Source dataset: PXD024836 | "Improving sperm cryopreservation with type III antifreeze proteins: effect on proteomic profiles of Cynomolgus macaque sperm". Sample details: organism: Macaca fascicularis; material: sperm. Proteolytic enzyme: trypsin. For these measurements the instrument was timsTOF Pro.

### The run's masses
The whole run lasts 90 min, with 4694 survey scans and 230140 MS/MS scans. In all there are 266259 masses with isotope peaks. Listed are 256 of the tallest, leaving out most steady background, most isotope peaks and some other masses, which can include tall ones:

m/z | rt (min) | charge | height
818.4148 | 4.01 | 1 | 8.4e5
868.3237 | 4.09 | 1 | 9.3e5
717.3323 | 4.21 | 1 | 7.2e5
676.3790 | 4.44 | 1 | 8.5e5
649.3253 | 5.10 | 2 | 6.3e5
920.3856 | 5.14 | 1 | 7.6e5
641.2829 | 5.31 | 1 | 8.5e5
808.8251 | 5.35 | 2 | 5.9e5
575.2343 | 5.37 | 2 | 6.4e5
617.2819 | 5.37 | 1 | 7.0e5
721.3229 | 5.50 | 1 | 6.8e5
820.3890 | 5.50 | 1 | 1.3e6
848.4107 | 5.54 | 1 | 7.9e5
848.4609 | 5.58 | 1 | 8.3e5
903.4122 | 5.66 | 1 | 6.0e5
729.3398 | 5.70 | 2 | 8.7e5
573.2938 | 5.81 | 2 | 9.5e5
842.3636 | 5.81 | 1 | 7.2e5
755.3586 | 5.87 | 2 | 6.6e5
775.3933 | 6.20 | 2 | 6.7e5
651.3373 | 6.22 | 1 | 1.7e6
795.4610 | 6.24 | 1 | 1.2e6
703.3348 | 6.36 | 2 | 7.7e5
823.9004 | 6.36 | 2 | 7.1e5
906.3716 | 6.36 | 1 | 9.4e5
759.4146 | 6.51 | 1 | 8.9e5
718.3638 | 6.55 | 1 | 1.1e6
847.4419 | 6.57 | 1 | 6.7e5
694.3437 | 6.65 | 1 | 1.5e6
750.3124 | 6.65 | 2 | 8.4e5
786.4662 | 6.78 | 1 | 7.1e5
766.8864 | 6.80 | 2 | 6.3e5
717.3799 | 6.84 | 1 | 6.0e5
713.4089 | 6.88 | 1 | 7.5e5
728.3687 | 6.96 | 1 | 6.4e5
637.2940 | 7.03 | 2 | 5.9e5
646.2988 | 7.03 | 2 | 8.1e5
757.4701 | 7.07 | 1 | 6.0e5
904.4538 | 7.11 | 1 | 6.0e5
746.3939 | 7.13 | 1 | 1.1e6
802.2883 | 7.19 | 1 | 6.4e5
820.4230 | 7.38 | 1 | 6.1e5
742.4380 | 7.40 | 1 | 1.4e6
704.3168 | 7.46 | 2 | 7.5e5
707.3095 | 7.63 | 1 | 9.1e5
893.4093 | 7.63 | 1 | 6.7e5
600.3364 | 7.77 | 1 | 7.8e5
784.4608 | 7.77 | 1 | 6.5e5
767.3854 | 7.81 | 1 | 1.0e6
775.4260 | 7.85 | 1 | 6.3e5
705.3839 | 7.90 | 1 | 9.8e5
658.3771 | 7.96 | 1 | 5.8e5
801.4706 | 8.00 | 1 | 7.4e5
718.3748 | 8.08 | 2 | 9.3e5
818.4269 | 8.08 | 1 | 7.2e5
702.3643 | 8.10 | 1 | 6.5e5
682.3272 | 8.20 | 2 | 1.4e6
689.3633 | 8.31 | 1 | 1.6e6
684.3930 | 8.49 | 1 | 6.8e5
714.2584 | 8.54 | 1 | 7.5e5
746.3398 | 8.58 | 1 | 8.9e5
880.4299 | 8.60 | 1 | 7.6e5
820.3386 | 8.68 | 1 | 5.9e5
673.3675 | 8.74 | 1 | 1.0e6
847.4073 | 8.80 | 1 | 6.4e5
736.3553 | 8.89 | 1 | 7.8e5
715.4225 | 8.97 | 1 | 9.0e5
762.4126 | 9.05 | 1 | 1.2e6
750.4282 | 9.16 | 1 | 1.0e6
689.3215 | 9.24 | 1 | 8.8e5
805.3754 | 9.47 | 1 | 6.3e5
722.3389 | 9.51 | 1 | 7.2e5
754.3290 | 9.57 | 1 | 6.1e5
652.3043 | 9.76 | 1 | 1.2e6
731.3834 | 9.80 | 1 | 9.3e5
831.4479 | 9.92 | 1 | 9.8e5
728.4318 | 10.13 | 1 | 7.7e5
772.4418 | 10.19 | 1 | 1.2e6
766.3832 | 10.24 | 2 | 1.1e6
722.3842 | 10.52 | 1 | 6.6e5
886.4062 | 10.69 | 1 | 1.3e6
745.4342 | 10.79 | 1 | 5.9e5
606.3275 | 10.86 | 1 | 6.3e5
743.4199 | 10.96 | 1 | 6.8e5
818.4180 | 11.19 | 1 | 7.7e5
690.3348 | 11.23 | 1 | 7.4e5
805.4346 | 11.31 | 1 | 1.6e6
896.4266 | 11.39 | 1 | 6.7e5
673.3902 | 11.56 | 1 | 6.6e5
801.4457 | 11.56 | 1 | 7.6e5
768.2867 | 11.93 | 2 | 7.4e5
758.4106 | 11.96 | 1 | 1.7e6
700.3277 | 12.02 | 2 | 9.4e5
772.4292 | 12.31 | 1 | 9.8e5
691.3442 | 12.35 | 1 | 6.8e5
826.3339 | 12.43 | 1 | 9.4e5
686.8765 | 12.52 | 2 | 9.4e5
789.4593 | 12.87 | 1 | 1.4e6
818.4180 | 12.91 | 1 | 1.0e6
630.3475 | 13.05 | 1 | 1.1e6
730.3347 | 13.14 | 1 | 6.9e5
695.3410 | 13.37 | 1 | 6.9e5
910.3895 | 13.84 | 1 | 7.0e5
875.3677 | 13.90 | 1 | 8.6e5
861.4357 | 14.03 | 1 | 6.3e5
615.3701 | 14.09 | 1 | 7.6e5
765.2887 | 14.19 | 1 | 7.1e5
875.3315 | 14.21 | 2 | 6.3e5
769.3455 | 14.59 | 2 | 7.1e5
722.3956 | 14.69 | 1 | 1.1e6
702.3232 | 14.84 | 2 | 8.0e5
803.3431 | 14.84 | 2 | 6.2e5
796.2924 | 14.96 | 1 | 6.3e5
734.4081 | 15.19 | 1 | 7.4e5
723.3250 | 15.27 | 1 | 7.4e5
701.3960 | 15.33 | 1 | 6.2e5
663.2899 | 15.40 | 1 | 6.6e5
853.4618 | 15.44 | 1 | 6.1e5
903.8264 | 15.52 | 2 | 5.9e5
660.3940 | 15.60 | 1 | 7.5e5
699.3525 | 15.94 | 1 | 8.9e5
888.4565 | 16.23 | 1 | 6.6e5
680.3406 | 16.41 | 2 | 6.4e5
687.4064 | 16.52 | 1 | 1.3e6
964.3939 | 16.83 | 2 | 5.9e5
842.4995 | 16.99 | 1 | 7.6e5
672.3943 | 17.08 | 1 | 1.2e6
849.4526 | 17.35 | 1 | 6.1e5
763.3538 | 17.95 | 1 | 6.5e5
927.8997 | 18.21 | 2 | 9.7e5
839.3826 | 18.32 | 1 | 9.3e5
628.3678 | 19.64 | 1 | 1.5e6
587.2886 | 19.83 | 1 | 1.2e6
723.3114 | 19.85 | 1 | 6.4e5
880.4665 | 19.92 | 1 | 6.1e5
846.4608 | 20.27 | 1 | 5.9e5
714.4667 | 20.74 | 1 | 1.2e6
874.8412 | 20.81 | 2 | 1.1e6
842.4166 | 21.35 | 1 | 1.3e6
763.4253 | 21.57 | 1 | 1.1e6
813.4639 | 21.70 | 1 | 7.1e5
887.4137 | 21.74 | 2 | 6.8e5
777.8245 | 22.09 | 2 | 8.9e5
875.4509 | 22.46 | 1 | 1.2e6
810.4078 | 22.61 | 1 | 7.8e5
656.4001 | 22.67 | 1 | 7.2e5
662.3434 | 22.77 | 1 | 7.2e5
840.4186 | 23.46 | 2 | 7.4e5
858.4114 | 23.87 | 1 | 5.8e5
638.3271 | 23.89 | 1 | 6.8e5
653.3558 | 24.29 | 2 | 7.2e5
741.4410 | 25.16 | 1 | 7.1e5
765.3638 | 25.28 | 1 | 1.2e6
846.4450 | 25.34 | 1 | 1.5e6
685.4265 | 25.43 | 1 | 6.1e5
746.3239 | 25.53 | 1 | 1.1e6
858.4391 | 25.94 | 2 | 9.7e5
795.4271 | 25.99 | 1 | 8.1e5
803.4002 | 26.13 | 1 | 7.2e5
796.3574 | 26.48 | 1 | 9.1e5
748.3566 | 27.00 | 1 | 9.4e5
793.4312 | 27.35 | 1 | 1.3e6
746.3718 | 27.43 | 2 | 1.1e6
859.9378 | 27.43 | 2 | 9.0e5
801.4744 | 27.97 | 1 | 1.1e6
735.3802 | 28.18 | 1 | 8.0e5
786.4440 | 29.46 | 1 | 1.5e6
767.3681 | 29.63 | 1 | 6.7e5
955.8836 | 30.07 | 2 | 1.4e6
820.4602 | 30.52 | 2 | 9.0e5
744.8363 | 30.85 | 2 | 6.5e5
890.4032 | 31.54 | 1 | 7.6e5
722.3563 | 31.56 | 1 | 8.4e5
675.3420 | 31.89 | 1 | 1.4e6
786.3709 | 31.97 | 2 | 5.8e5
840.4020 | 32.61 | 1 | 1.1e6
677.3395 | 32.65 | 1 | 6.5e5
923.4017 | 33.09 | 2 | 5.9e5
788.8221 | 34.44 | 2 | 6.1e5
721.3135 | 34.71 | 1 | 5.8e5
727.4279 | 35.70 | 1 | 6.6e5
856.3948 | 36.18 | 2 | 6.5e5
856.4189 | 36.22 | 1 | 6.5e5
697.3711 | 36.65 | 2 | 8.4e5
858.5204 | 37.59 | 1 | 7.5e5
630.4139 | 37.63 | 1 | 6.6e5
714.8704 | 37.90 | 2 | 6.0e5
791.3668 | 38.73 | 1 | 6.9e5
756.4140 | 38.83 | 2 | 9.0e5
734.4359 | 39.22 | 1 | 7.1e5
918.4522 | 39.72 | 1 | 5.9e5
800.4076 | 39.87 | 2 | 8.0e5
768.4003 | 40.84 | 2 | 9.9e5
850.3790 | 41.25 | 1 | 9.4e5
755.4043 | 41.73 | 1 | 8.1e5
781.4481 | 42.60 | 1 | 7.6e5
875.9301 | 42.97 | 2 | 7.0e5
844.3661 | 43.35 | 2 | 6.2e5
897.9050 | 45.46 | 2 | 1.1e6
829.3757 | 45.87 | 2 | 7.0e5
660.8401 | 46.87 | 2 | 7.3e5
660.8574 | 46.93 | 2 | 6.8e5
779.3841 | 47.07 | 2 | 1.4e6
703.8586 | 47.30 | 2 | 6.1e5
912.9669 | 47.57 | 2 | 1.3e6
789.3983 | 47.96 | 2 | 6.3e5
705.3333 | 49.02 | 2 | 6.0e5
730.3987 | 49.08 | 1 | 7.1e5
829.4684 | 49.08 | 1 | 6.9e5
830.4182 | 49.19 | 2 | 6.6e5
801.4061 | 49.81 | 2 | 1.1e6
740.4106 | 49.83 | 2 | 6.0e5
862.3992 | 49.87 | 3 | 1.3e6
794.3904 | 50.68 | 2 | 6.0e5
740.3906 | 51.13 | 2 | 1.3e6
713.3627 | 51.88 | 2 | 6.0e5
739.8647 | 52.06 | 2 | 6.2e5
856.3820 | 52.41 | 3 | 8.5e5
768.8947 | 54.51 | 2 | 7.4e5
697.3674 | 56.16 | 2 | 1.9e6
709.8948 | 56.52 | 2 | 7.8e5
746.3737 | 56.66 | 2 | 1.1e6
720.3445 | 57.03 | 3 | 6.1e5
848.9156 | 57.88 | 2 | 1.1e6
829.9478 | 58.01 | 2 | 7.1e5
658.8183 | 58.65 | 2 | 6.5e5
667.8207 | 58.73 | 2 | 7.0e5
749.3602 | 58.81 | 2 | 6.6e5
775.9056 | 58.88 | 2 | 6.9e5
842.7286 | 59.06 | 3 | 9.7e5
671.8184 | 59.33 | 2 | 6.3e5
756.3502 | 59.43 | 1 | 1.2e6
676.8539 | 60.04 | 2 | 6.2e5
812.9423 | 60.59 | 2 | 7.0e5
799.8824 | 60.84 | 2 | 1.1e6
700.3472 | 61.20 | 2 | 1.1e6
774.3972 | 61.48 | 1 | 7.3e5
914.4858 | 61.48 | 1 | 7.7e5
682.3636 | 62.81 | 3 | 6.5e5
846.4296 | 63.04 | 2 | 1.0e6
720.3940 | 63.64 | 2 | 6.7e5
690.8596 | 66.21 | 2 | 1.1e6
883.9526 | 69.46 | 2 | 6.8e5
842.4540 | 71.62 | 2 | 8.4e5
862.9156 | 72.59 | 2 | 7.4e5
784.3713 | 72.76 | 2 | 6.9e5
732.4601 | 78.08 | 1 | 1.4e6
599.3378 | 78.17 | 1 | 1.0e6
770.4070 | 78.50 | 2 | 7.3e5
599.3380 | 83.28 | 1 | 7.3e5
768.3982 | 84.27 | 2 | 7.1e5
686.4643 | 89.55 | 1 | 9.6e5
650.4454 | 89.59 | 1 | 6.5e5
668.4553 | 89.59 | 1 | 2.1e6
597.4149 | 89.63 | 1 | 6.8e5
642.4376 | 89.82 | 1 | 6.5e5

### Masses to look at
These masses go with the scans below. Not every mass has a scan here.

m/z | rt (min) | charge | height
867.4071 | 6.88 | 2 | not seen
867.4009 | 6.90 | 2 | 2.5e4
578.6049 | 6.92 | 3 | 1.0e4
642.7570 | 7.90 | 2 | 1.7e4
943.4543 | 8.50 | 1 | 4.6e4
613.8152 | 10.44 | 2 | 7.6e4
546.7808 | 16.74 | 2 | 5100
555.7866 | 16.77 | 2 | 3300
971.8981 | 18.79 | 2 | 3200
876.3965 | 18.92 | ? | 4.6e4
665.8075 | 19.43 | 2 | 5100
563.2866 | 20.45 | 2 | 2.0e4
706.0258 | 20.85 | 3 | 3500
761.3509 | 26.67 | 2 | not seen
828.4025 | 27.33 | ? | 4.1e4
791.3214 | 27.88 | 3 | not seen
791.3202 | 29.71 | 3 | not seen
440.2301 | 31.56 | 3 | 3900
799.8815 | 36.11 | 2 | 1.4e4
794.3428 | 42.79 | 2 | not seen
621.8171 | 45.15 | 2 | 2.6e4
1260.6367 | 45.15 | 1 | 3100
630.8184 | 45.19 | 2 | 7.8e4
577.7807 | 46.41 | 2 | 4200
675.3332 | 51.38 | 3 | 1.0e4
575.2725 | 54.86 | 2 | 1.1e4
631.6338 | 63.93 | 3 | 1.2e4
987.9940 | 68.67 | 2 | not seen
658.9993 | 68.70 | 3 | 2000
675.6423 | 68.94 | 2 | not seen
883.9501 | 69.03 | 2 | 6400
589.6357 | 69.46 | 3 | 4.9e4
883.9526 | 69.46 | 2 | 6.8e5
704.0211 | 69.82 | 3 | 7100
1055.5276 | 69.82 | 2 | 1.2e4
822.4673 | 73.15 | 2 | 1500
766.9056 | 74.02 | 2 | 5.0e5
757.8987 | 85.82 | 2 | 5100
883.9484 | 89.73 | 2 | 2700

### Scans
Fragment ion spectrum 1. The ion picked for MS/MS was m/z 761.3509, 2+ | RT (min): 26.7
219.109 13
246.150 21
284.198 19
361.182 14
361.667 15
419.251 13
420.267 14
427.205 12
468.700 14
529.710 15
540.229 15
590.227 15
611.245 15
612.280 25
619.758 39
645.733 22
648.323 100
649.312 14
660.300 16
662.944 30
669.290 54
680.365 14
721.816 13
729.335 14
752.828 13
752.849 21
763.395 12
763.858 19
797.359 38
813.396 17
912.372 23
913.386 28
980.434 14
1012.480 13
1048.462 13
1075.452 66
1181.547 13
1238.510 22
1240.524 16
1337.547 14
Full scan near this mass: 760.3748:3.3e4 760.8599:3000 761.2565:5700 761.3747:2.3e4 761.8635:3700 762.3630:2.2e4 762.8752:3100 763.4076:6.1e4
Explained peaks: 246.150 -> y2 +AR, 361.182 -> y3 +D, 612.280 -> y5 +HN, 797.359 -> y7 +GQ, 912.372 -> y8 +D, 1075.452 -> y9 +Y, 1238.510 -> y10 +Y, 619.758 -> y10++, 669.290 -> y11++ +V, 284.198 -> b3 +AIV, 361.667 -> y6-H2O++, 529.710 -> y9-NH3++, 611.245 -> y10-NH3++, 752.849 -> parent-NH3++
Best match: AIVYYDGQHNDAR - 99%

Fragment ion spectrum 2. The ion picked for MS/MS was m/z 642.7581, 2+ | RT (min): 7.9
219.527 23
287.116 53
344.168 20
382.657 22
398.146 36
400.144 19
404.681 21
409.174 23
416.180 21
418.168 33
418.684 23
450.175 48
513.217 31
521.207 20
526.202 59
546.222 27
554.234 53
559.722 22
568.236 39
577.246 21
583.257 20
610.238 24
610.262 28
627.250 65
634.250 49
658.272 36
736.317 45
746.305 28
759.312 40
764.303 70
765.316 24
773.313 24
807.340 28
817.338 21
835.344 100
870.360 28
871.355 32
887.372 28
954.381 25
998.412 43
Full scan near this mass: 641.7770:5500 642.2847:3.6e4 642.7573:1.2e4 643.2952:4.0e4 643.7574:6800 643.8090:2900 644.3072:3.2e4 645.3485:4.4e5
Explained peaks: 870.360 -> y8, 764.303 -> b7, 746.305 -> b7-H2O, 736.317 -> a7, 634.250 -> parent-NH3++
Best match: VEGEGEYTDTQG - 60%

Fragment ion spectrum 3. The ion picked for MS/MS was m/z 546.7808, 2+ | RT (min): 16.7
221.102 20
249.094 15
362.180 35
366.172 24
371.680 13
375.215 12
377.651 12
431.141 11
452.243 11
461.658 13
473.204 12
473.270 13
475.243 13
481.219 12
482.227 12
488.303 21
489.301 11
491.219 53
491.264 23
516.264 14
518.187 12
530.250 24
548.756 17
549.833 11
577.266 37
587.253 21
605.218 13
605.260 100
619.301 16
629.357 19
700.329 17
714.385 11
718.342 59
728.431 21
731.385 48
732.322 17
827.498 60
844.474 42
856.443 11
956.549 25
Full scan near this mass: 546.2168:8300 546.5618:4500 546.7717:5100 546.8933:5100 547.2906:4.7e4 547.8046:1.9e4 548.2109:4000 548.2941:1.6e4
Explained peaks: 375.215 -> y3 +LDK, 488.303 -> y4 +L, 731.385 -> y6 +EN, 844.474 -> y7 +I, 491.264 -> y8++ +H, 249.094 -> b2 +[Glu->pyro-Glu]-EH, 362.180 -> b3 +I, 491.219 -> b4 +E, 605.260 -> b5 +N, 718.342 -> b6 +L, 473.204 -> b4-H2O, 587.253 -> b5-H2O, 700.329 -> b6-H2O, 221.102 -> a2, 577.266 -> a5
Best match: [Glu->pyro-Glu]-EHIENLLDK - 90%

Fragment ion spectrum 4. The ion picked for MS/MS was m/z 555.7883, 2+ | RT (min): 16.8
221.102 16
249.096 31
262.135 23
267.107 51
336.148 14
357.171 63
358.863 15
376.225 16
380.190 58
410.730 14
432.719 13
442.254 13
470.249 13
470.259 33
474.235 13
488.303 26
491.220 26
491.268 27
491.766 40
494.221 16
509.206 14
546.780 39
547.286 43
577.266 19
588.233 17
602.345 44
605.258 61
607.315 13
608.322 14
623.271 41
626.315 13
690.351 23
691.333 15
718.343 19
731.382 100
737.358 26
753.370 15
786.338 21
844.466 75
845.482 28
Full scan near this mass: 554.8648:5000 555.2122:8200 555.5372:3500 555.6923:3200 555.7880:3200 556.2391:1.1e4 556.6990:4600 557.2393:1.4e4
Compared with scan 3, this peptide measures about 18.02 Da heavier. Shared peaks include that scan's y4, y6, y7 and y8++. Moved by the same mass: that scan's b2 to 267.107, b3 to 380.190, b5 to 623.271.
Explained peaks: 262.135 -> y2 +DK, 488.303 -> y4 +LL, 602.345 -> y5 +N, 731.382 -> y6 +E, 844.466 -> y7 +I, 491.268 -> y8++ +H, 267.107 -> b2 +EH, 380.190 -> b3 +I, 623.271 -> b5 +EN, 249.096 -> b2-H2O, 491.220 -> b4-H2O, 605.258 -> b5-H2O, 718.343 -> b6-H2O, 546.780 -> parent-H2O++, 357.171 -> internal IEN, 470.259 -> internal IENL, 547.286 -> parent-H2O++ M+1
Best match: EHIENLLDK - 99%

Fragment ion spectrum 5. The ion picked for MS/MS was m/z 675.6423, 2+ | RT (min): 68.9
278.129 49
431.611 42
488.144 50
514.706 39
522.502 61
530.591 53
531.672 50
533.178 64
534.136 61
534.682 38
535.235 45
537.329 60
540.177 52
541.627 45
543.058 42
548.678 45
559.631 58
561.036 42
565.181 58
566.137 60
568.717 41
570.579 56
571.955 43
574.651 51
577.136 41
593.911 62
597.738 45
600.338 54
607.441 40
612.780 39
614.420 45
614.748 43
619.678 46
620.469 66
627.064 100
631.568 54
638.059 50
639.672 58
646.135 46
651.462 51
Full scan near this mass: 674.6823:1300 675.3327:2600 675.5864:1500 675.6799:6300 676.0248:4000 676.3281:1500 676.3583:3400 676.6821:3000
Explained peaks: no assignments
Best match: not identified

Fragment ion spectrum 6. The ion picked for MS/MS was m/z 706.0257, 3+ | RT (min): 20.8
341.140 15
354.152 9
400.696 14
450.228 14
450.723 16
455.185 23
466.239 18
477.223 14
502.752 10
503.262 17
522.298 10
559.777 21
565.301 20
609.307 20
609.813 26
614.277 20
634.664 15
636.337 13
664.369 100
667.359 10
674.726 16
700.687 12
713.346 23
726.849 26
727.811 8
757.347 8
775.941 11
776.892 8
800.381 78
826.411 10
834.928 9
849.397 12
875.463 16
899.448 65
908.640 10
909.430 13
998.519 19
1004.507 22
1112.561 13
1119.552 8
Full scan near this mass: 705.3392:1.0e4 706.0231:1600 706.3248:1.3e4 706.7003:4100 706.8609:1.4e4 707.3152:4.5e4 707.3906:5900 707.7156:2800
Explained peaks: 477.223 -> y4, 614.277 -> y5 +H, 713.346 -> y6 +V, 800.381 -> y7 +S, 400.696 -> y7++, 899.448 -> y8 +V, 450.228 -> y8++, 998.519 -> y9 +V, 1112.561 -> y10 +N, 726.849 -> y13++ +PNE, 466.239 -> b4, 565.301 -> b5 +V, 664.369 -> b6 +V, 875.463 -> b8 +PN, 1004.507 -> b9 +E, 502.752 -> b9++, 559.777 -> b10++ +N, 609.307 -> b11++ +V, 341.140 -> internal PNE, 455.185 -> internal PNEN, 609.813 -> b11++ M+1
Best match: NTHIVVPNENVVSVHQDSK - 99%

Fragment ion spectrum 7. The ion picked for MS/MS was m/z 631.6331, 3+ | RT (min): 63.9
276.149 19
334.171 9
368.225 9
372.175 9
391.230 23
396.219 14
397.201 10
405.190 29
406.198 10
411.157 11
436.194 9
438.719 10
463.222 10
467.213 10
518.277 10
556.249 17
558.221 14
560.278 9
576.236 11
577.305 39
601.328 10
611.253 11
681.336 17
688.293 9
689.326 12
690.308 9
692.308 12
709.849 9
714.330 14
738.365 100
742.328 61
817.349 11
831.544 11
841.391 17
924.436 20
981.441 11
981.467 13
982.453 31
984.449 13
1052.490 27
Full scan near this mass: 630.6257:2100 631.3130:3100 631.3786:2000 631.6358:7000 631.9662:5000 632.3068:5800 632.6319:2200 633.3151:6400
Explained peaks: 276.149 -> y2 +EK, 405.190 -> y3 +E, 518.277 -> y4 +I, 681.336 -> y5 +Y, 738.365 -> y6 +G, 924.436 -> y7 +W, 981.467 -> y8 +G, 1052.490 -> y9 +A, 396.219 -> b4, 556.249 -> b5 +C[Carbamidomethyl], 742.328 -> b6 +W, 841.391 -> b7 +V, 368.225 -> a4, 714.330 -> a6, 334.171 -> internal GYI, 372.175 -> internal IEE
Best match: GPQIC[Carbamidomethyl]WVAGWGYIEEK - 99%

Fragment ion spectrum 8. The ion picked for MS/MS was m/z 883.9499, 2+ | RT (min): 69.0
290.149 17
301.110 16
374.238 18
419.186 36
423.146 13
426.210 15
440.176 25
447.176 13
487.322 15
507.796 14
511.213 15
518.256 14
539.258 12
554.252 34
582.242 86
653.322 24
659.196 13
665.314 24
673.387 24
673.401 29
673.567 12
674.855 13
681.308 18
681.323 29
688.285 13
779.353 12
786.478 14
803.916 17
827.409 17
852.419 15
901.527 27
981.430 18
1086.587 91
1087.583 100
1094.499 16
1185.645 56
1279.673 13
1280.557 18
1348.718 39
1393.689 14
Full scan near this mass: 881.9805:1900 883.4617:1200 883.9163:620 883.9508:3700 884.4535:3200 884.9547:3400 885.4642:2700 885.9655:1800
Explained peaks: 374.238 -> y4, 487.322 -> y5 +L, 673.401 -> y6 +W, 786.478 -> y7 +I, 1086.587 -> y10 +GEN, 1185.645 -> y11 +V, 1348.718 -> y12 +Y, 674.855 -> y12++, 290.149 -> b3 +AAF, 419.186 -> b4 +E, 582.242 -> b5 +Y, 681.323 -> b6 +V, 981.430 -> b9 +GEN, 1094.499 -> b10 +I, 1393.689 -> b12 +WL, 803.916 -> y14-H2O++, 653.322 -> a6, 440.176 -> internal FEY, 511.213 -> internal AFEY, 1087.583 -> y10 M+1
Best match: AAFEYVGENIWLGGIK - 99%

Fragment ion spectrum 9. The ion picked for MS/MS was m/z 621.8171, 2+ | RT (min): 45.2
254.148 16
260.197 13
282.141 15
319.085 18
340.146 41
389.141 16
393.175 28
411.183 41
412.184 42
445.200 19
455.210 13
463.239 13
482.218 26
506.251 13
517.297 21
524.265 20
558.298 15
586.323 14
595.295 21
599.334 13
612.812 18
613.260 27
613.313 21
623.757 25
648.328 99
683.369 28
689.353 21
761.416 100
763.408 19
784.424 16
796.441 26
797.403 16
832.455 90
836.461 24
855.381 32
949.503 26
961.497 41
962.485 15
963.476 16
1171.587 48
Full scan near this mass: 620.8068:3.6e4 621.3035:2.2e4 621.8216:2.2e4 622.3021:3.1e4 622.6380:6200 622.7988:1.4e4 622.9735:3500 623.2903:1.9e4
Explained peaks: 260.197 -> y2 +LK, 517.297 -> y4 +EQ, 648.328 -> y5 +M, 761.416 -> y6 +I, 832.455 -> y7 +A, 961.497 -> y8 +E, 1171.587 -> y10 +E[Dehydrated]V, 282.141 -> b3 +AE[Dehydrated]V, 411.183 -> b4 +E, 482.218 -> b5 +A, 595.295 -> b6 +I, 855.381 -> b8 +ME, 393.175 -> b4-H2O, 254.148 -> a3, 612.812 -> parent-H2O++, 613.313 -> parent-NH3++, 340.146 -> internal E[Dehydrated]VE
Best match: AE[Dehydrated]VEAIMEQLK - 85%

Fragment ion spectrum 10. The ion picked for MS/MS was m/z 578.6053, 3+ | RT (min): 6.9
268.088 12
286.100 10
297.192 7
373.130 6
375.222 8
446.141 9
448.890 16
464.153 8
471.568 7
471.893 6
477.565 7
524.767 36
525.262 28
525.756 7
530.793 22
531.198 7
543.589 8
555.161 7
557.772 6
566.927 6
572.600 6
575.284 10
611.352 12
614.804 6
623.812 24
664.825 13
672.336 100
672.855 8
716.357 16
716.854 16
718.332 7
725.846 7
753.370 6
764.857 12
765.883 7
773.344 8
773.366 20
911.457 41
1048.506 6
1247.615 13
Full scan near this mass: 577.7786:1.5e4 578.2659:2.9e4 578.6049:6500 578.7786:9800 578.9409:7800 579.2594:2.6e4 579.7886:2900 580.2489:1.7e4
Explained peaks: 611.352 -> y5, 911.457 -> y8 +GQD, 1048.506 -> y9 +H, 524.767 -> y9++, 575.284 -> y10++ +T, 623.812 -> y11++ +P, 672.336 -> y12++ +P, 773.366 -> y14++ +DS, 614.804 -> y11-H2O++, 764.857 -> y14-NH3++, 286.100 -> b3-H2O, 373.130 -> b4-H2O, 572.600 -> parent-H2O+++
Best match: STDSPPTHGQDVHVTR - 90%

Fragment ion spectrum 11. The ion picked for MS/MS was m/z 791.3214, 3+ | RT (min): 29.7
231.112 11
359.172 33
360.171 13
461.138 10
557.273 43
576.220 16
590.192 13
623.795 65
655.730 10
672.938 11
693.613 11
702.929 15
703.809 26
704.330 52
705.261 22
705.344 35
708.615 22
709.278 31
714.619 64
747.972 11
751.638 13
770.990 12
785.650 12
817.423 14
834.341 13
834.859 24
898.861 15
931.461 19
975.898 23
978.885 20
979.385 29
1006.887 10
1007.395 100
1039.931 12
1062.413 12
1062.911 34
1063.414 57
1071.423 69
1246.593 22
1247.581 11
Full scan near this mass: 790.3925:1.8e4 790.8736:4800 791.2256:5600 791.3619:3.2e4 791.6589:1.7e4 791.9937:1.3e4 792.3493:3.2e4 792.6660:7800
Explained peaks: 557.273 -> y5, 817.423 -> y7 +LF, 931.461 -> y8 +N, 1246.593 -> y11 +PSM, 623.795 -> y11++, 703.809 -> y12++ +C[Carbamidomethyl], 834.341 -> y14++ +NM[Oxidation], 898.861 -> y15++ +E, 978.885 -> y16++ +C[Carbamidomethyl], 1007.395 -> y17++ +G, 1071.423 -> y18++ +Q, 714.619 -> y18+++, 231.112 -> b2 +MV, 359.172 -> b3 +Q, 576.220 -> b5 +GC[Carbamidomethyl], 705.261 -> b6 +E, 1062.413 -> y18-H2O++, 1062.911 -> y18-NH3++, 785.650 -> parent-NH3+++, 461.138 -> internal GC[Carbamidomethyl]EN, 979.385 -> y16++ M+1, 1063.414 -> y18-NH3++ M+1
Best match: MVQGC[Carbamidomethyl]ENM[Oxidation]C[Carbamidomethyl]PSMNLFSHGTR - 99%

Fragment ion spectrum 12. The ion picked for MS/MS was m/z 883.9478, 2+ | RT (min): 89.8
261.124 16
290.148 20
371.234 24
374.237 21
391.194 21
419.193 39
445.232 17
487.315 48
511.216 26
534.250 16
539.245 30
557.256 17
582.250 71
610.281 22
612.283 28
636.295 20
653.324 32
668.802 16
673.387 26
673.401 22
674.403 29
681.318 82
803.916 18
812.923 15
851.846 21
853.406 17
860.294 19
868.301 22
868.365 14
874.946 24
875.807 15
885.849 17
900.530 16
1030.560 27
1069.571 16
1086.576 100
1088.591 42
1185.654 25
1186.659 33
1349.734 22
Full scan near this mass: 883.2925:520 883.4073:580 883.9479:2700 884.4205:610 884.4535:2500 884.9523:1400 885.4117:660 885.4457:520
Same precursor as scan 8, but 21 min later. The peaks in common include scan 8's b4, b5, b6, y4, y5, y6, y10 and y11.
Explained peaks: 374.237 -> y4, 487.315 -> y5 +L, 673.401 -> y6 +W, 900.530 -> y8 +NI, 1086.576 -> y10 +GE, 1185.654 -> y11 +V, 812.923 -> y14++ +FEY, 290.148 -> b3 +AAF, 419.193 -> b4 +E, 582.250 -> b5 +Y, 681.318 -> b6 +V, 1069.571 -> y10-NH3, 803.916 -> y14-H2O++, 391.194 -> a4, 653.324 -> a6, 874.946 -> parent-H2O++, 511.216 -> internal AFEY, 539.245 -> internal FEYV, 1186.659 -> y11 M+1
Best match: AAFEYVGENIWLGGIK - 99%

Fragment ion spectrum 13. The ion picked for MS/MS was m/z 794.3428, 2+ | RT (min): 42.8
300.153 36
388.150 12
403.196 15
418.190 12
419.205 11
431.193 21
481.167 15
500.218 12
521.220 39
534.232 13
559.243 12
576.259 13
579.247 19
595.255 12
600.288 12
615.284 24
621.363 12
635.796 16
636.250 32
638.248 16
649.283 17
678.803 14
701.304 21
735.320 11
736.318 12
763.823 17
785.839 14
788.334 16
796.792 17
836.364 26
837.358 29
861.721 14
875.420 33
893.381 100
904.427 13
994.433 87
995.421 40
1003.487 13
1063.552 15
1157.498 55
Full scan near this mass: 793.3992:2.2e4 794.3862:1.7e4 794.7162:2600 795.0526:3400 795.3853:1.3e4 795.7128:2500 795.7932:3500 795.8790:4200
Explained peaks: 521.220 -> y3 +C[Carbamidomethyl]WR, 636.250 -> y4 +D, 735.320 -> y5 +V, 836.364 -> y6 +T, 893.381 -> y7 +G, 994.433 -> y8 +T, 1157.498 -> y9 +Y, 579.247 -> y9++, 701.304 -> y11++ +IM, 300.153 -> b3 +ADI, 431.193 -> b4 +M, 403.196 -> a4, 785.839 -> parent-NH3++
Best match: ADIMYTGTVDC[Carbamidomethyl]WR - 99%

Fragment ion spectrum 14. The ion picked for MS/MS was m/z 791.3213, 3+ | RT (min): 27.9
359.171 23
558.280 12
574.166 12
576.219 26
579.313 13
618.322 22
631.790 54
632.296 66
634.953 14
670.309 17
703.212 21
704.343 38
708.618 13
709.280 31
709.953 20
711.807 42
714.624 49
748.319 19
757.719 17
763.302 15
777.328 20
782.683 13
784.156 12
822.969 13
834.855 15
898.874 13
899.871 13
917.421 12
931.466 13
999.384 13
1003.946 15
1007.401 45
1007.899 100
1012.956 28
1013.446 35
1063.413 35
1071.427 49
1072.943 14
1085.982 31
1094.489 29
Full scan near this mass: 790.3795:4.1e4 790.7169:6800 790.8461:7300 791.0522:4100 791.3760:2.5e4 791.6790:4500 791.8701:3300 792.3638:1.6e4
Same precursor as scan 11, but 2 min earlier. A modification may sit on another residue here, which would move the fragments between the two sites. Recurring here: scan 11's b3, b5, y8, y15++, y17++ and y18++.
Explained peaks: 704.343 -> y6, 931.466 -> y8 +NL, 631.790 -> y11++ +PSM[Oxidation], 711.807 -> y12++ +C[Carbamidomethyl], 777.328 -> y13++ +M, 898.874 -> y15++ +EN, 1007.401 -> y17++ +GC[Carbamidomethyl], 1071.427 -> y18++ +Q, 359.171 -> b3 +MVQ, 576.219 -> b5 +GC[Carbamidomethyl], 632.296 -> y11++ M+1, 1007.899 -> y17++ M+1
Best match: MVQGC[Carbamidomethyl]ENMC[Carbamidomethyl]PSM[Oxidation]NLFSHGTR - 90%

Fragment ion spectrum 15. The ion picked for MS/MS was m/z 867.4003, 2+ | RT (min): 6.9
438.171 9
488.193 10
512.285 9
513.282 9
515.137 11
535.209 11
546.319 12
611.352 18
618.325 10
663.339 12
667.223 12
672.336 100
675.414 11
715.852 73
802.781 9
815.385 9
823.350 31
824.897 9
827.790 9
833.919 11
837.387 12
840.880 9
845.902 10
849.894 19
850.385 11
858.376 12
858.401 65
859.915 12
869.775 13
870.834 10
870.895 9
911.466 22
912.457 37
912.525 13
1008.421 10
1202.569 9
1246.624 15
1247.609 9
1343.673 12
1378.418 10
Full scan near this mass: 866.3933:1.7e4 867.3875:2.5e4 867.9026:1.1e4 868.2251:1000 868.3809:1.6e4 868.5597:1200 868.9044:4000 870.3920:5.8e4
The same neutral mass as scan 10, in a different charge state and at about the same time. The peaks in common include scan 10's y5, y8 and y12++.
Explained peaks: 512.285 -> y4, 611.352 -> y5 +V, 911.466 -> y8 +GQD, 1246.624 -> y11 +PTH, 1343.673 -> y12 +P, 672.336 -> y12++, 715.852 -> y13++ +S, 488.193 -> b5, 823.350 -> b8 +PTH, 1008.421 -> b10 +GQ, 663.339 -> y12-H2O++, 815.385 -> y15-NH3++, 858.401 -> parent-H2O++, 438.171 -> internal HGQD
Best match: STDSPPTHGQDVHVTR - 90%

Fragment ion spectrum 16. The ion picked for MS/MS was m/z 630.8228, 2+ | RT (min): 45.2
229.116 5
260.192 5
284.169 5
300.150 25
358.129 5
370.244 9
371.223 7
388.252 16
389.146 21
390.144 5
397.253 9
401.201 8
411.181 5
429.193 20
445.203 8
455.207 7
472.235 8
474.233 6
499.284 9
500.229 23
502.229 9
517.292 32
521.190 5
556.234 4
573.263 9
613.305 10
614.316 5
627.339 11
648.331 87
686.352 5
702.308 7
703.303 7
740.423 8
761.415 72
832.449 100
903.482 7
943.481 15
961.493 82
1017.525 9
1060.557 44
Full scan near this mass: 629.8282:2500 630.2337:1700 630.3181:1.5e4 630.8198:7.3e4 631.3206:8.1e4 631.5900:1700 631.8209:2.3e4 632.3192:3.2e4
Compared with scan 9, this peptide measures about 18.01 Da heavier. Recurring here: scan 9's y2, y4, y5, y6, y7 and y8. Shifted by that mass: that scan's b3 to 300.150, b4 to 429.193, b5 to 500.229.
Explained peaks: 260.192 -> y2 +LK, 388.252 -> y3 +Q, 517.292 -> y4 +E, 648.331 -> y5 +M, 761.415 -> y6 +I, 832.449 -> y7 +A, 961.493 -> y8 +E, 1060.557 -> y9 +V, 300.150 -> b3 +AEV, 429.193 -> b4 +E, 500.229 -> b5 +A, 371.223 -> y3-NH3, 499.284 -> y4-H2O, 943.481 -> y8-H2O, 411.181 -> b4-H2O, 401.201 -> a4, 472.235 -> a5, 229.116 -> internal EV, 389.146 -> internal MEQ, 445.203 -> internal EAIM, 502.229 -> internal IMEQ
Best match: AEVEAIMEQLK - 99%

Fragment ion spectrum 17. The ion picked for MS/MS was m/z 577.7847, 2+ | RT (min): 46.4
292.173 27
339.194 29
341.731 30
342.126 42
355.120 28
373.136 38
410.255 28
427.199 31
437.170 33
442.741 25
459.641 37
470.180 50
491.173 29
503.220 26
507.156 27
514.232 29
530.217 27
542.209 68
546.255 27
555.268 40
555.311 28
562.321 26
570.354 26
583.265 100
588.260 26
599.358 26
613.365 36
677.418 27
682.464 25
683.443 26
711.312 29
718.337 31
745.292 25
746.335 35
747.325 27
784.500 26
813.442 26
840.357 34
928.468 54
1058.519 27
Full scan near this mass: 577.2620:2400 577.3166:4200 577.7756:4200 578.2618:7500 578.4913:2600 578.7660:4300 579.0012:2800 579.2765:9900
Explained peaks: 813.442 -> y6, 928.468 -> y7 +D, 342.126 -> b3 +PED, 470.180 -> b4 +Q, 583.265 -> b5 +L, 746.335 -> b6 +Y, 555.268 -> a5, 718.337 -> a6
Best match: PEDQLYYVK - 98%

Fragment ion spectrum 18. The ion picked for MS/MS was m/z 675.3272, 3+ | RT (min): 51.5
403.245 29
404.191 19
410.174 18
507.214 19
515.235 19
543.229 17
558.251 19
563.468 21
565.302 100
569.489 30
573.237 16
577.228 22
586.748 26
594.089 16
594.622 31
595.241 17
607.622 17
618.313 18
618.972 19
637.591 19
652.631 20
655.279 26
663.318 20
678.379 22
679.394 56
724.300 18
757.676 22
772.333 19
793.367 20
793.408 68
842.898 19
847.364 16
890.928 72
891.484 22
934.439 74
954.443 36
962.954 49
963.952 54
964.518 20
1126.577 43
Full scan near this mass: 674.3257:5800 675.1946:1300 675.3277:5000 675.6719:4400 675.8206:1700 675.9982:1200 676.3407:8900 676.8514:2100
Explained peaks: 565.302 -> y5, 678.379 -> y6 +L, 793.408 -> y7 +D, 1126.577 -> y10 +YGL, 890.928 -> y16++, 934.439 -> y17++ +S, 962.954 -> y18++ +G, 954.443 -> y18-NH3++, 655.279 -> internal PESGHF
Best match: VGSPESGHFYGLDLYGGLR - 90%

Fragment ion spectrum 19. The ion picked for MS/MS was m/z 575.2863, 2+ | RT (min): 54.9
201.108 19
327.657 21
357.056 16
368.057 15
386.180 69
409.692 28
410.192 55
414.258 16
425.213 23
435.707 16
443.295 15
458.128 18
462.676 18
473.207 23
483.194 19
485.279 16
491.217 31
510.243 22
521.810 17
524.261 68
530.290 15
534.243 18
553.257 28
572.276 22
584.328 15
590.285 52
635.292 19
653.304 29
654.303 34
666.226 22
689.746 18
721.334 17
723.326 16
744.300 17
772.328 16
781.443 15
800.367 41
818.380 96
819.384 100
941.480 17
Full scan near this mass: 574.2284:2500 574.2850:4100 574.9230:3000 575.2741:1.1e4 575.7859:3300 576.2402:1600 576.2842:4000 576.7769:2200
Explained peaks: 491.217 -> y4, 590.285 -> y5 +V, 721.334 -> y6 +M, 818.380 -> y7 +P, 409.692 -> y7++, 386.180 -> y3-H2O, 473.207 -> y4-H2O, 572.276 -> y5-H2O, 800.367 -> y7-H2O, 819.384 -> y7 M+1
Best match: AFLPMVSHTF - 85%

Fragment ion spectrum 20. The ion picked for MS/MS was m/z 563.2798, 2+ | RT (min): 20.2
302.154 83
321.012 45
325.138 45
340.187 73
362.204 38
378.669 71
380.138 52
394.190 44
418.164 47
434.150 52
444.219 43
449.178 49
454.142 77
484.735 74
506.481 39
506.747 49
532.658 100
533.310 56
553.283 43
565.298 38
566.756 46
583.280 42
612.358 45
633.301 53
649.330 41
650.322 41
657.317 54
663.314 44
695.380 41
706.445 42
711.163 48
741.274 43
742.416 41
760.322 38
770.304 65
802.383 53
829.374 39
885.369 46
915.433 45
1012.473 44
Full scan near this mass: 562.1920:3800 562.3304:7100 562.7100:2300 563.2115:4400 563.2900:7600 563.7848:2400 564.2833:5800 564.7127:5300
Explained peaks: 362.204 -> y3 +NTK, 649.330 -> y5 +WT, 915.433 -> y7 +EH, 506.747 -> y8++ +P, 340.187 -> b3 +LPE
Best match: LPEHWTNTK - 99%

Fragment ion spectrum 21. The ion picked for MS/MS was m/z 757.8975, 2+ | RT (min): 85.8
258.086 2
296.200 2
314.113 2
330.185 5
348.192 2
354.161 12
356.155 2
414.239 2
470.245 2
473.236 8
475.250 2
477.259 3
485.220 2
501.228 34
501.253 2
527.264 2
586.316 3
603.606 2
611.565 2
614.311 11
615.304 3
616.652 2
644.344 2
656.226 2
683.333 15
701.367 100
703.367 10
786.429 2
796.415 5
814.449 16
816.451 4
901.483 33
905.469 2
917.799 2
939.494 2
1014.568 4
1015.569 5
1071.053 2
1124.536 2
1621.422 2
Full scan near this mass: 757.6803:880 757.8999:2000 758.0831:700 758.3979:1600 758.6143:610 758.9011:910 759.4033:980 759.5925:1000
Explained peaks: 701.367 -> y6, 814.449 -> y7 +I, 901.483 -> y8 +S, 1014.568 -> y9 +L, 354.161 -> b3 +[Glu->pyro-Glu]-EEL, 501.228 -> b4 +F, 614.311 -> b5 +L, 683.333 -> b6-H2O, 796.415 -> b7-H2O, 473.236 -> a4, 586.316 -> a5, 258.086 -> internal PC[Carbamidomethyl], 1015.569 -> y9 M+1
Best match: [Glu->pyro-Glu]-EELFLSIPC[Carbamidomethyl]VLGR - 20%; [Glu->pyro-Glu]-EEIFLSIPC[Carbamidomethyl]VLGR - 20%

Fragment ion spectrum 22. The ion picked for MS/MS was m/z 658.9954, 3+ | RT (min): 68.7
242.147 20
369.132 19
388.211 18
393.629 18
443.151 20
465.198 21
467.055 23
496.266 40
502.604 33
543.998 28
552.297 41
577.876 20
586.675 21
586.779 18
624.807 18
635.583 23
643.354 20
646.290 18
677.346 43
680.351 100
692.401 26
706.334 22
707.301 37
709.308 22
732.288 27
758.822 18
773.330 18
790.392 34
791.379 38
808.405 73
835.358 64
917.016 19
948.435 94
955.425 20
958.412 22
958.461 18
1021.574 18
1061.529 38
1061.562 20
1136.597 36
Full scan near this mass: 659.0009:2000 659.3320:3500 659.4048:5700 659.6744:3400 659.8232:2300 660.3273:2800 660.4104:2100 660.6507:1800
Explained peaks: 552.297 -> y4, 680.351 -> y5 +Q, 808.405 -> y6 +Q, 677.346 -> b6, 955.425 -> b8 +YD, 790.392 -> y6-H2O, 791.379 -> y6-NH3, 496.266 -> b5-H2O
Best match: IVDSVYYDVLQQYELK - 90%

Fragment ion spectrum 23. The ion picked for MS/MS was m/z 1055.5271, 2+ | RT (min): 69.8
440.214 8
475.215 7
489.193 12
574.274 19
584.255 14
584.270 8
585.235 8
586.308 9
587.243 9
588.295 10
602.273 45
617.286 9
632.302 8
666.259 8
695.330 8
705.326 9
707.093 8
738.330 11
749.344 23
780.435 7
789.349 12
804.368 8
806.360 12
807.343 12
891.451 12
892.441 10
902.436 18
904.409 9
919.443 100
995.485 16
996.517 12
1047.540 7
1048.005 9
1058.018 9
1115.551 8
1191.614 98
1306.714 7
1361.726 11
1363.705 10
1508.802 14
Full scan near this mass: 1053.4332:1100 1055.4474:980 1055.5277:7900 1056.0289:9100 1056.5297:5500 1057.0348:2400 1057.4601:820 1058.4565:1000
Explained peaks: 995.485 -> y8, 1191.614 -> y10 +PV, 1361.726 -> y12 +GL, 1508.802 -> y13 +F, 489.193 -> b5, 602.273 -> b6 +L, 749.344 -> b7 +F, 806.360 -> b8 +G, 919.443 -> b9 +L, 1115.551 -> b11 +PV, 584.270 -> b6-H2O, 585.235 -> b6-NH3, 789.349 -> b8-NH3, 902.436 -> b9-NH3, 574.274 -> a6, 891.451 -> a9
Best match: SSGEQLFGLPVTDYEVLQK - 90%

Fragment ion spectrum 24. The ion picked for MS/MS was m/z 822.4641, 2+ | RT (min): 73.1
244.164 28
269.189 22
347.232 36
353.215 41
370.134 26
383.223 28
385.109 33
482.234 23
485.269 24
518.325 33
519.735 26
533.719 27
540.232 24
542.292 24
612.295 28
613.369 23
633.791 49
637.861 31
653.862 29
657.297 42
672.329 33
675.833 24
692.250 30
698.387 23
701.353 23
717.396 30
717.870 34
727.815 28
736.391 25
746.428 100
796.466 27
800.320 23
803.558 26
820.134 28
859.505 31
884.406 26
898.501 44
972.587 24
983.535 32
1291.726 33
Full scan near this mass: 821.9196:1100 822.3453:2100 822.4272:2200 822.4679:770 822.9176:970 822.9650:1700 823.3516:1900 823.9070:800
Explained peaks: 347.232 -> y3 +ISK, 746.428 -> y7, 859.505 -> y8 +I, 972.587 -> y9 +L, 1291.726 -> y12 +TSM, 717.396 -> y14++ +AA, 353.215 -> b4, 672.329 -> b7 +TSM, 898.501 -> b9 +LI, 637.861 -> y12-NH3++
Best match: PLAATSMLITQGLISK - 55%

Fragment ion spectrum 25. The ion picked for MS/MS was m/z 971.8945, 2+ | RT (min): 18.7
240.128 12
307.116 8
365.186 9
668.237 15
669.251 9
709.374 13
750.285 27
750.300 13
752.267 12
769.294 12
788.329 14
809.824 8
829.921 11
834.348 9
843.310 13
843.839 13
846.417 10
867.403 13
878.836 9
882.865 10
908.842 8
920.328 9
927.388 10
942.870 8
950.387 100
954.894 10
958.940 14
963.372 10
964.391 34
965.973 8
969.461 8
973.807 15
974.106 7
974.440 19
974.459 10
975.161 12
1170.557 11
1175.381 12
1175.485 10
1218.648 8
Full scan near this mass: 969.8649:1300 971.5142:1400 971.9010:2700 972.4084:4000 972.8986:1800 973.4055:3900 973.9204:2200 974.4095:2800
Explained peaks: 668.237 -> y5, 769.294 -> y6 +T, 750.300 -> y11++, 867.403 -> b7, 752.267 -> y6-NH3, 809.824 -> b13-H2O++, 963.372 -> parent-NH3++
Best match: GTVWHK[Carbamyl]DC[Carbamidomethyl]FTC[Carbamidomethyl]SNC[Carbamidomethyl]K - 30%

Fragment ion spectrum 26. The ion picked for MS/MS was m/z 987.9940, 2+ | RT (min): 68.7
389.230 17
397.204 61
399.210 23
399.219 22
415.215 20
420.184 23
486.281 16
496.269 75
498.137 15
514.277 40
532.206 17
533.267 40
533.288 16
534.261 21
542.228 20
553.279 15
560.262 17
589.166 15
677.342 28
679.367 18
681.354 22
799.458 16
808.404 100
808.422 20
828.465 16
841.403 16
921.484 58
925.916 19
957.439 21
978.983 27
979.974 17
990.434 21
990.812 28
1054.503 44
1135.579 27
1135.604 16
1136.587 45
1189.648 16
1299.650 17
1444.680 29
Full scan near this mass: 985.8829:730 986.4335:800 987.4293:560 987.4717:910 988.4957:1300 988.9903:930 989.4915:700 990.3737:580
Explained peaks: 389.230 -> y3 +ELK, 808.422 -> y6 +QQY, 921.484 -> y7 +L, 1135.604 -> y9 +DV, 415.215 -> b4, 514.277 -> b5 +V, 677.342 -> b6 +Y, 1054.503 -> b9 +YDV, 1444.680 -> y11-NH3, 397.204 -> b4-H2O, 496.269 -> b5-H2O, 978.983 -> parent-H2O++, 420.184 -> internal QQY, 533.267 -> internal LQQY
Best match: IVDSVYYDVLQQYELK - 90%

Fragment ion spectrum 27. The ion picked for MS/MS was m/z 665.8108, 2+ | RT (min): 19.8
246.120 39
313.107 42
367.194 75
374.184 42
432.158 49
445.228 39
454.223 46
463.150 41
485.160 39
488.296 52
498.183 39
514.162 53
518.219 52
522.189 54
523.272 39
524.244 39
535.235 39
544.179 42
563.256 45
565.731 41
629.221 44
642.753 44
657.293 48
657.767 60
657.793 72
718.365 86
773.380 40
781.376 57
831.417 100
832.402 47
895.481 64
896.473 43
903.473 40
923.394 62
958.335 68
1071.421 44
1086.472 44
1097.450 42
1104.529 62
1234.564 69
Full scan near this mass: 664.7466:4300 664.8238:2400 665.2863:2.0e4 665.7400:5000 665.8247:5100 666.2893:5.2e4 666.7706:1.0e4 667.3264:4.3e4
Explained peaks: 831.417 -> y7, 1104.529 -> y9 +SW, 958.335 -> b8, 1071.421 -> b9 +I, 657.293 -> parent-NH3++, 657.793 -> parent-NH3++ M+1
Best match: PESWNNDDILK - 60%

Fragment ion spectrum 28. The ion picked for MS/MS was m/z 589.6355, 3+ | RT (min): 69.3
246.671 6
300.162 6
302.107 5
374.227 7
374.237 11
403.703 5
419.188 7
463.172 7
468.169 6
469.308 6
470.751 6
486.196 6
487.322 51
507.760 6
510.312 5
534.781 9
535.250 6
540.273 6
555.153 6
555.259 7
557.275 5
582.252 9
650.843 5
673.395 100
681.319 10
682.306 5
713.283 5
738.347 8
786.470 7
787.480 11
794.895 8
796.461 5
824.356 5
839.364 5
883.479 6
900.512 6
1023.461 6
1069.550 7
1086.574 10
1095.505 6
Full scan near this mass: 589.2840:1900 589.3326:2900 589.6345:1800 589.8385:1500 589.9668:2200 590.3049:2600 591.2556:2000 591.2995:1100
Same neutral mass as scan 8, at another charge and at about the same time. Recurring here: scan 8's b4, b5, b6, y4, y5, y6, y7 and y10.
Explained peaks: 374.237 -> y4, 487.322 -> y5 +L, 673.395 -> y6 +W, 786.470 -> y7 +I, 900.512 -> y8 +N, 1086.574 -> y10 +GE, 419.188 -> b4, 582.252 -> b5 +Y, 681.319 -> b6 +V, 738.347 -> b7 +G, 1069.550 -> y10-NH3, 534.781 -> y10-H2O++
Best match: AAFEYVGENIWLGGIK - 90%

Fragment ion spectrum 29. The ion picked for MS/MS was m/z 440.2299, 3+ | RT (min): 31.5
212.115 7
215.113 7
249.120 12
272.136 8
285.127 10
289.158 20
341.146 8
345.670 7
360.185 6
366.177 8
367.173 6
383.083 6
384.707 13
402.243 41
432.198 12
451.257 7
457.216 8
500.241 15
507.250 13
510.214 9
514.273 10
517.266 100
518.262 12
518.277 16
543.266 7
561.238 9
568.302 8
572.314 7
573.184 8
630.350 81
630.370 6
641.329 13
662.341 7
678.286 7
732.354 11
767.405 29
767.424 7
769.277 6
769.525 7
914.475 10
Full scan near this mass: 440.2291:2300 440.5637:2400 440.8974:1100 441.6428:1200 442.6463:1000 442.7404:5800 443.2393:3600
Explained peaks: 289.158 -> y3 +GGR, 402.243 -> y4 +I, 517.266 -> y5 +D, 630.350 -> y6 +I, 767.405 -> y7 +H, 914.475 -> y8 +F, 215.113 -> y2-NH3, 272.136 -> y3-NH3, 500.241 -> y5-NH3, 507.250 -> b8-NH3++, 432.198 -> internal FFH, 561.238 -> internal EFFH
Best match: KEFFHIDIGGR - 99%

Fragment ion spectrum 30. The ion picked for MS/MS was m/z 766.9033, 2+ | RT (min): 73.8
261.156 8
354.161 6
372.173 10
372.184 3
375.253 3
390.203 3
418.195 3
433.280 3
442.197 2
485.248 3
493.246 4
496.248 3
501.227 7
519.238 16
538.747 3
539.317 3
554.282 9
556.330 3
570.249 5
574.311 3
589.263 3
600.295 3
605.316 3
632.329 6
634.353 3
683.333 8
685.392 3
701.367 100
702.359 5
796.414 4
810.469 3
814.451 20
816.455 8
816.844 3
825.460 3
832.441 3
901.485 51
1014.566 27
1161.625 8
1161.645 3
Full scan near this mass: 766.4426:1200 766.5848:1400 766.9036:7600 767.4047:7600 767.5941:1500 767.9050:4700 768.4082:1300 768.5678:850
Explained peaks: 701.367 -> y6, 814.451 -> y7 +I, 901.485 -> y8 +S, 1014.566 -> y9 +L, 1161.645 -> y10 +F, 372.173 -> b3 +EEL, 519.238 -> b4 +F, 632.329 -> b5 +L, 832.441 -> b7 +SI, 354.161 -> b3-H2O, 501.227 -> b4-H2O, 261.156 -> internal LF
Best match: EELFLSIPC[Carbamidomethyl]VLGR - 45%; EEIFLSIPC[Carbamidomethyl]VLGR - 45%

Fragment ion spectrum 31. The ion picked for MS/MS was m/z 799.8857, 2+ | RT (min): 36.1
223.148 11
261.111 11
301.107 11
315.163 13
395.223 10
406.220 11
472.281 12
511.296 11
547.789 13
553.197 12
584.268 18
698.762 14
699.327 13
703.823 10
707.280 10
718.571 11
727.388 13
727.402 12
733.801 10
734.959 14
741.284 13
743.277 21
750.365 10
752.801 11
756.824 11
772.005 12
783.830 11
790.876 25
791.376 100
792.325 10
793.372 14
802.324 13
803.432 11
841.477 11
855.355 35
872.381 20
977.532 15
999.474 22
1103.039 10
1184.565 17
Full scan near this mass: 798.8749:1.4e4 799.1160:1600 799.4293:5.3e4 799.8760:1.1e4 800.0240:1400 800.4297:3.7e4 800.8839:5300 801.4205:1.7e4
Explained peaks: 472.281 -> y4, 727.402 -> y7 +PTG, 977.532 -> y9 +HL, 872.381 -> b7, 511.296 -> y5-H2O, 741.284 -> b6-H2O, 855.355 -> b7-NH3, 790.876 -> parent-H2O++, 791.376 -> parent-NH3++
Best match: QTDYNHLPTGPLDK - 50%

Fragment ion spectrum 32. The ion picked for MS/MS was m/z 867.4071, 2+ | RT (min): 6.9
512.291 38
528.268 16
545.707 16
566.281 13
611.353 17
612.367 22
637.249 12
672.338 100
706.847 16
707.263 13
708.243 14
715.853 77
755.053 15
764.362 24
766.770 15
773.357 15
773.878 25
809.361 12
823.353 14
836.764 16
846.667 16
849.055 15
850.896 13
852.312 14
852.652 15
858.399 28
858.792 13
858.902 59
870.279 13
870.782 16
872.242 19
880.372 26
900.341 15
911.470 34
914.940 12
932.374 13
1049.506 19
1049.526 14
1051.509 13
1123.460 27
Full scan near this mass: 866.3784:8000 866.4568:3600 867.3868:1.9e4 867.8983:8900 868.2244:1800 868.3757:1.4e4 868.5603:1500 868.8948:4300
The same neutral mass as scan 10, in a different charge state and at about the same time. The peaks in common include scan 10's y5, y8, y12++ and y14++.
Explained peaks: 512.291 -> y4, 611.353 -> y5 +V, 911.470 -> y8 +GQD, 672.338 -> y12++, 715.853 -> y13++ +S, 773.357 -> y14++ +D, 823.353 -> b8, 880.372 -> b9 +G, 1123.460 -> b11 +QD, 566.281 -> y10-H2O++, 706.847 -> y13-H2O++, 764.362 -> y14-H2O++, 858.399 -> parent-H2O++, 858.902 -> parent-NH3++
Best match: STDSPPTHGQDVHVTR - 80%

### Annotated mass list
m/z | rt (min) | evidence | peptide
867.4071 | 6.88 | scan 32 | STDSPPTHGQDVHVTR (uncertain)
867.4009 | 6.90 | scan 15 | STDSPPTHGQDVHVTR
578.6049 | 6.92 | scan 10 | STDSPPTHGQDVHVTR
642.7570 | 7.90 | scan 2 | VEGEGEYTDTQG (uncertain)
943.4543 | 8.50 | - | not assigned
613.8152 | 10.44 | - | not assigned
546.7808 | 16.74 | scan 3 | [Glu->pyro-Glu]-EHIENLLDK
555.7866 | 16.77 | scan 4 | EHIENLLDK
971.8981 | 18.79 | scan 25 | GTVWHK[Carbamyl]DC[Carbamidomethyl]FTC[Carbamidomethyl]SNC[Carbamidomethyl]K (only a guess)
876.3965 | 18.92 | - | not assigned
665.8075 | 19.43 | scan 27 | PESWNNDDILK (uncertain)
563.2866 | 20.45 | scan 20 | LPEHWTNTK
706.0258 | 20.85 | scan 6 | NTHIVVPNENVVSVHQDSK
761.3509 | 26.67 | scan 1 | AIVYYDGQHNDAR
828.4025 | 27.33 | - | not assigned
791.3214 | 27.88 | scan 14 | MVQGC[Carbamidomethyl]ENMC[Carbamidomethyl]PSM[Oxidation]NLFSHGTR
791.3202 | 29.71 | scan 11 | MVQGC[Carbamidomethyl]ENM[Oxidation]C[Carbamidomethyl]PSMNLFSHGTR
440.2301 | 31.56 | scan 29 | KEFFHIDIGGR
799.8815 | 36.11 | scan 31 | QTDYNHLPTGPLDK (only a guess)
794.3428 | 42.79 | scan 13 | ADIMYTGTVDC[Carbamidomethyl]WR
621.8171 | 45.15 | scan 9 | AE[Dehydrated]VEAIMEQLK
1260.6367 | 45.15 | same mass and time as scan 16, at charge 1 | AEVEAIMEQLK
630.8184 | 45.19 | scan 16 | AEVEAIMEQLK
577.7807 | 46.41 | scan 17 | PEDQLYYVK
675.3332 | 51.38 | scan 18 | VGSPESGHFYGLDLYGGLR
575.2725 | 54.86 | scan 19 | AFLPMVSHTF
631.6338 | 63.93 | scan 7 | GPQIC[Carbamidomethyl]WVAGWGYIEEK
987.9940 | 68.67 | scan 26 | IVDSVYYDVLQQYELK
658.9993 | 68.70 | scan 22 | IVDSVYYDVLQQYELK
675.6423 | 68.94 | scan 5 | not assigned
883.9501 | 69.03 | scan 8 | AAFEYVGENIWLGGIK
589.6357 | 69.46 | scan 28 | AAFEYVGENIWLGGIK
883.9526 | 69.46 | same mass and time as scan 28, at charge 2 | AAFEYVGENIWLGGIK
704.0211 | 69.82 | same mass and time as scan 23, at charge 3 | SSGEQLFGLPVTDYEVLQK
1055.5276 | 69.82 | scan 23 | SSGEQLFGLPVTDYEVLQK
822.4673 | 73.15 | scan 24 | PLAATSMLITQGLISK (uncertain)
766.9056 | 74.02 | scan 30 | EELFLSIPC[Carbamidomethyl]VLGR (I or L uncertain)
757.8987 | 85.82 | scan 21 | [Glu->pyro-Glu]-EELFLSIPC[Carbamidomethyl]VLGR (only a guess)
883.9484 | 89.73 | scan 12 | AAFEYVGENIWLGGIK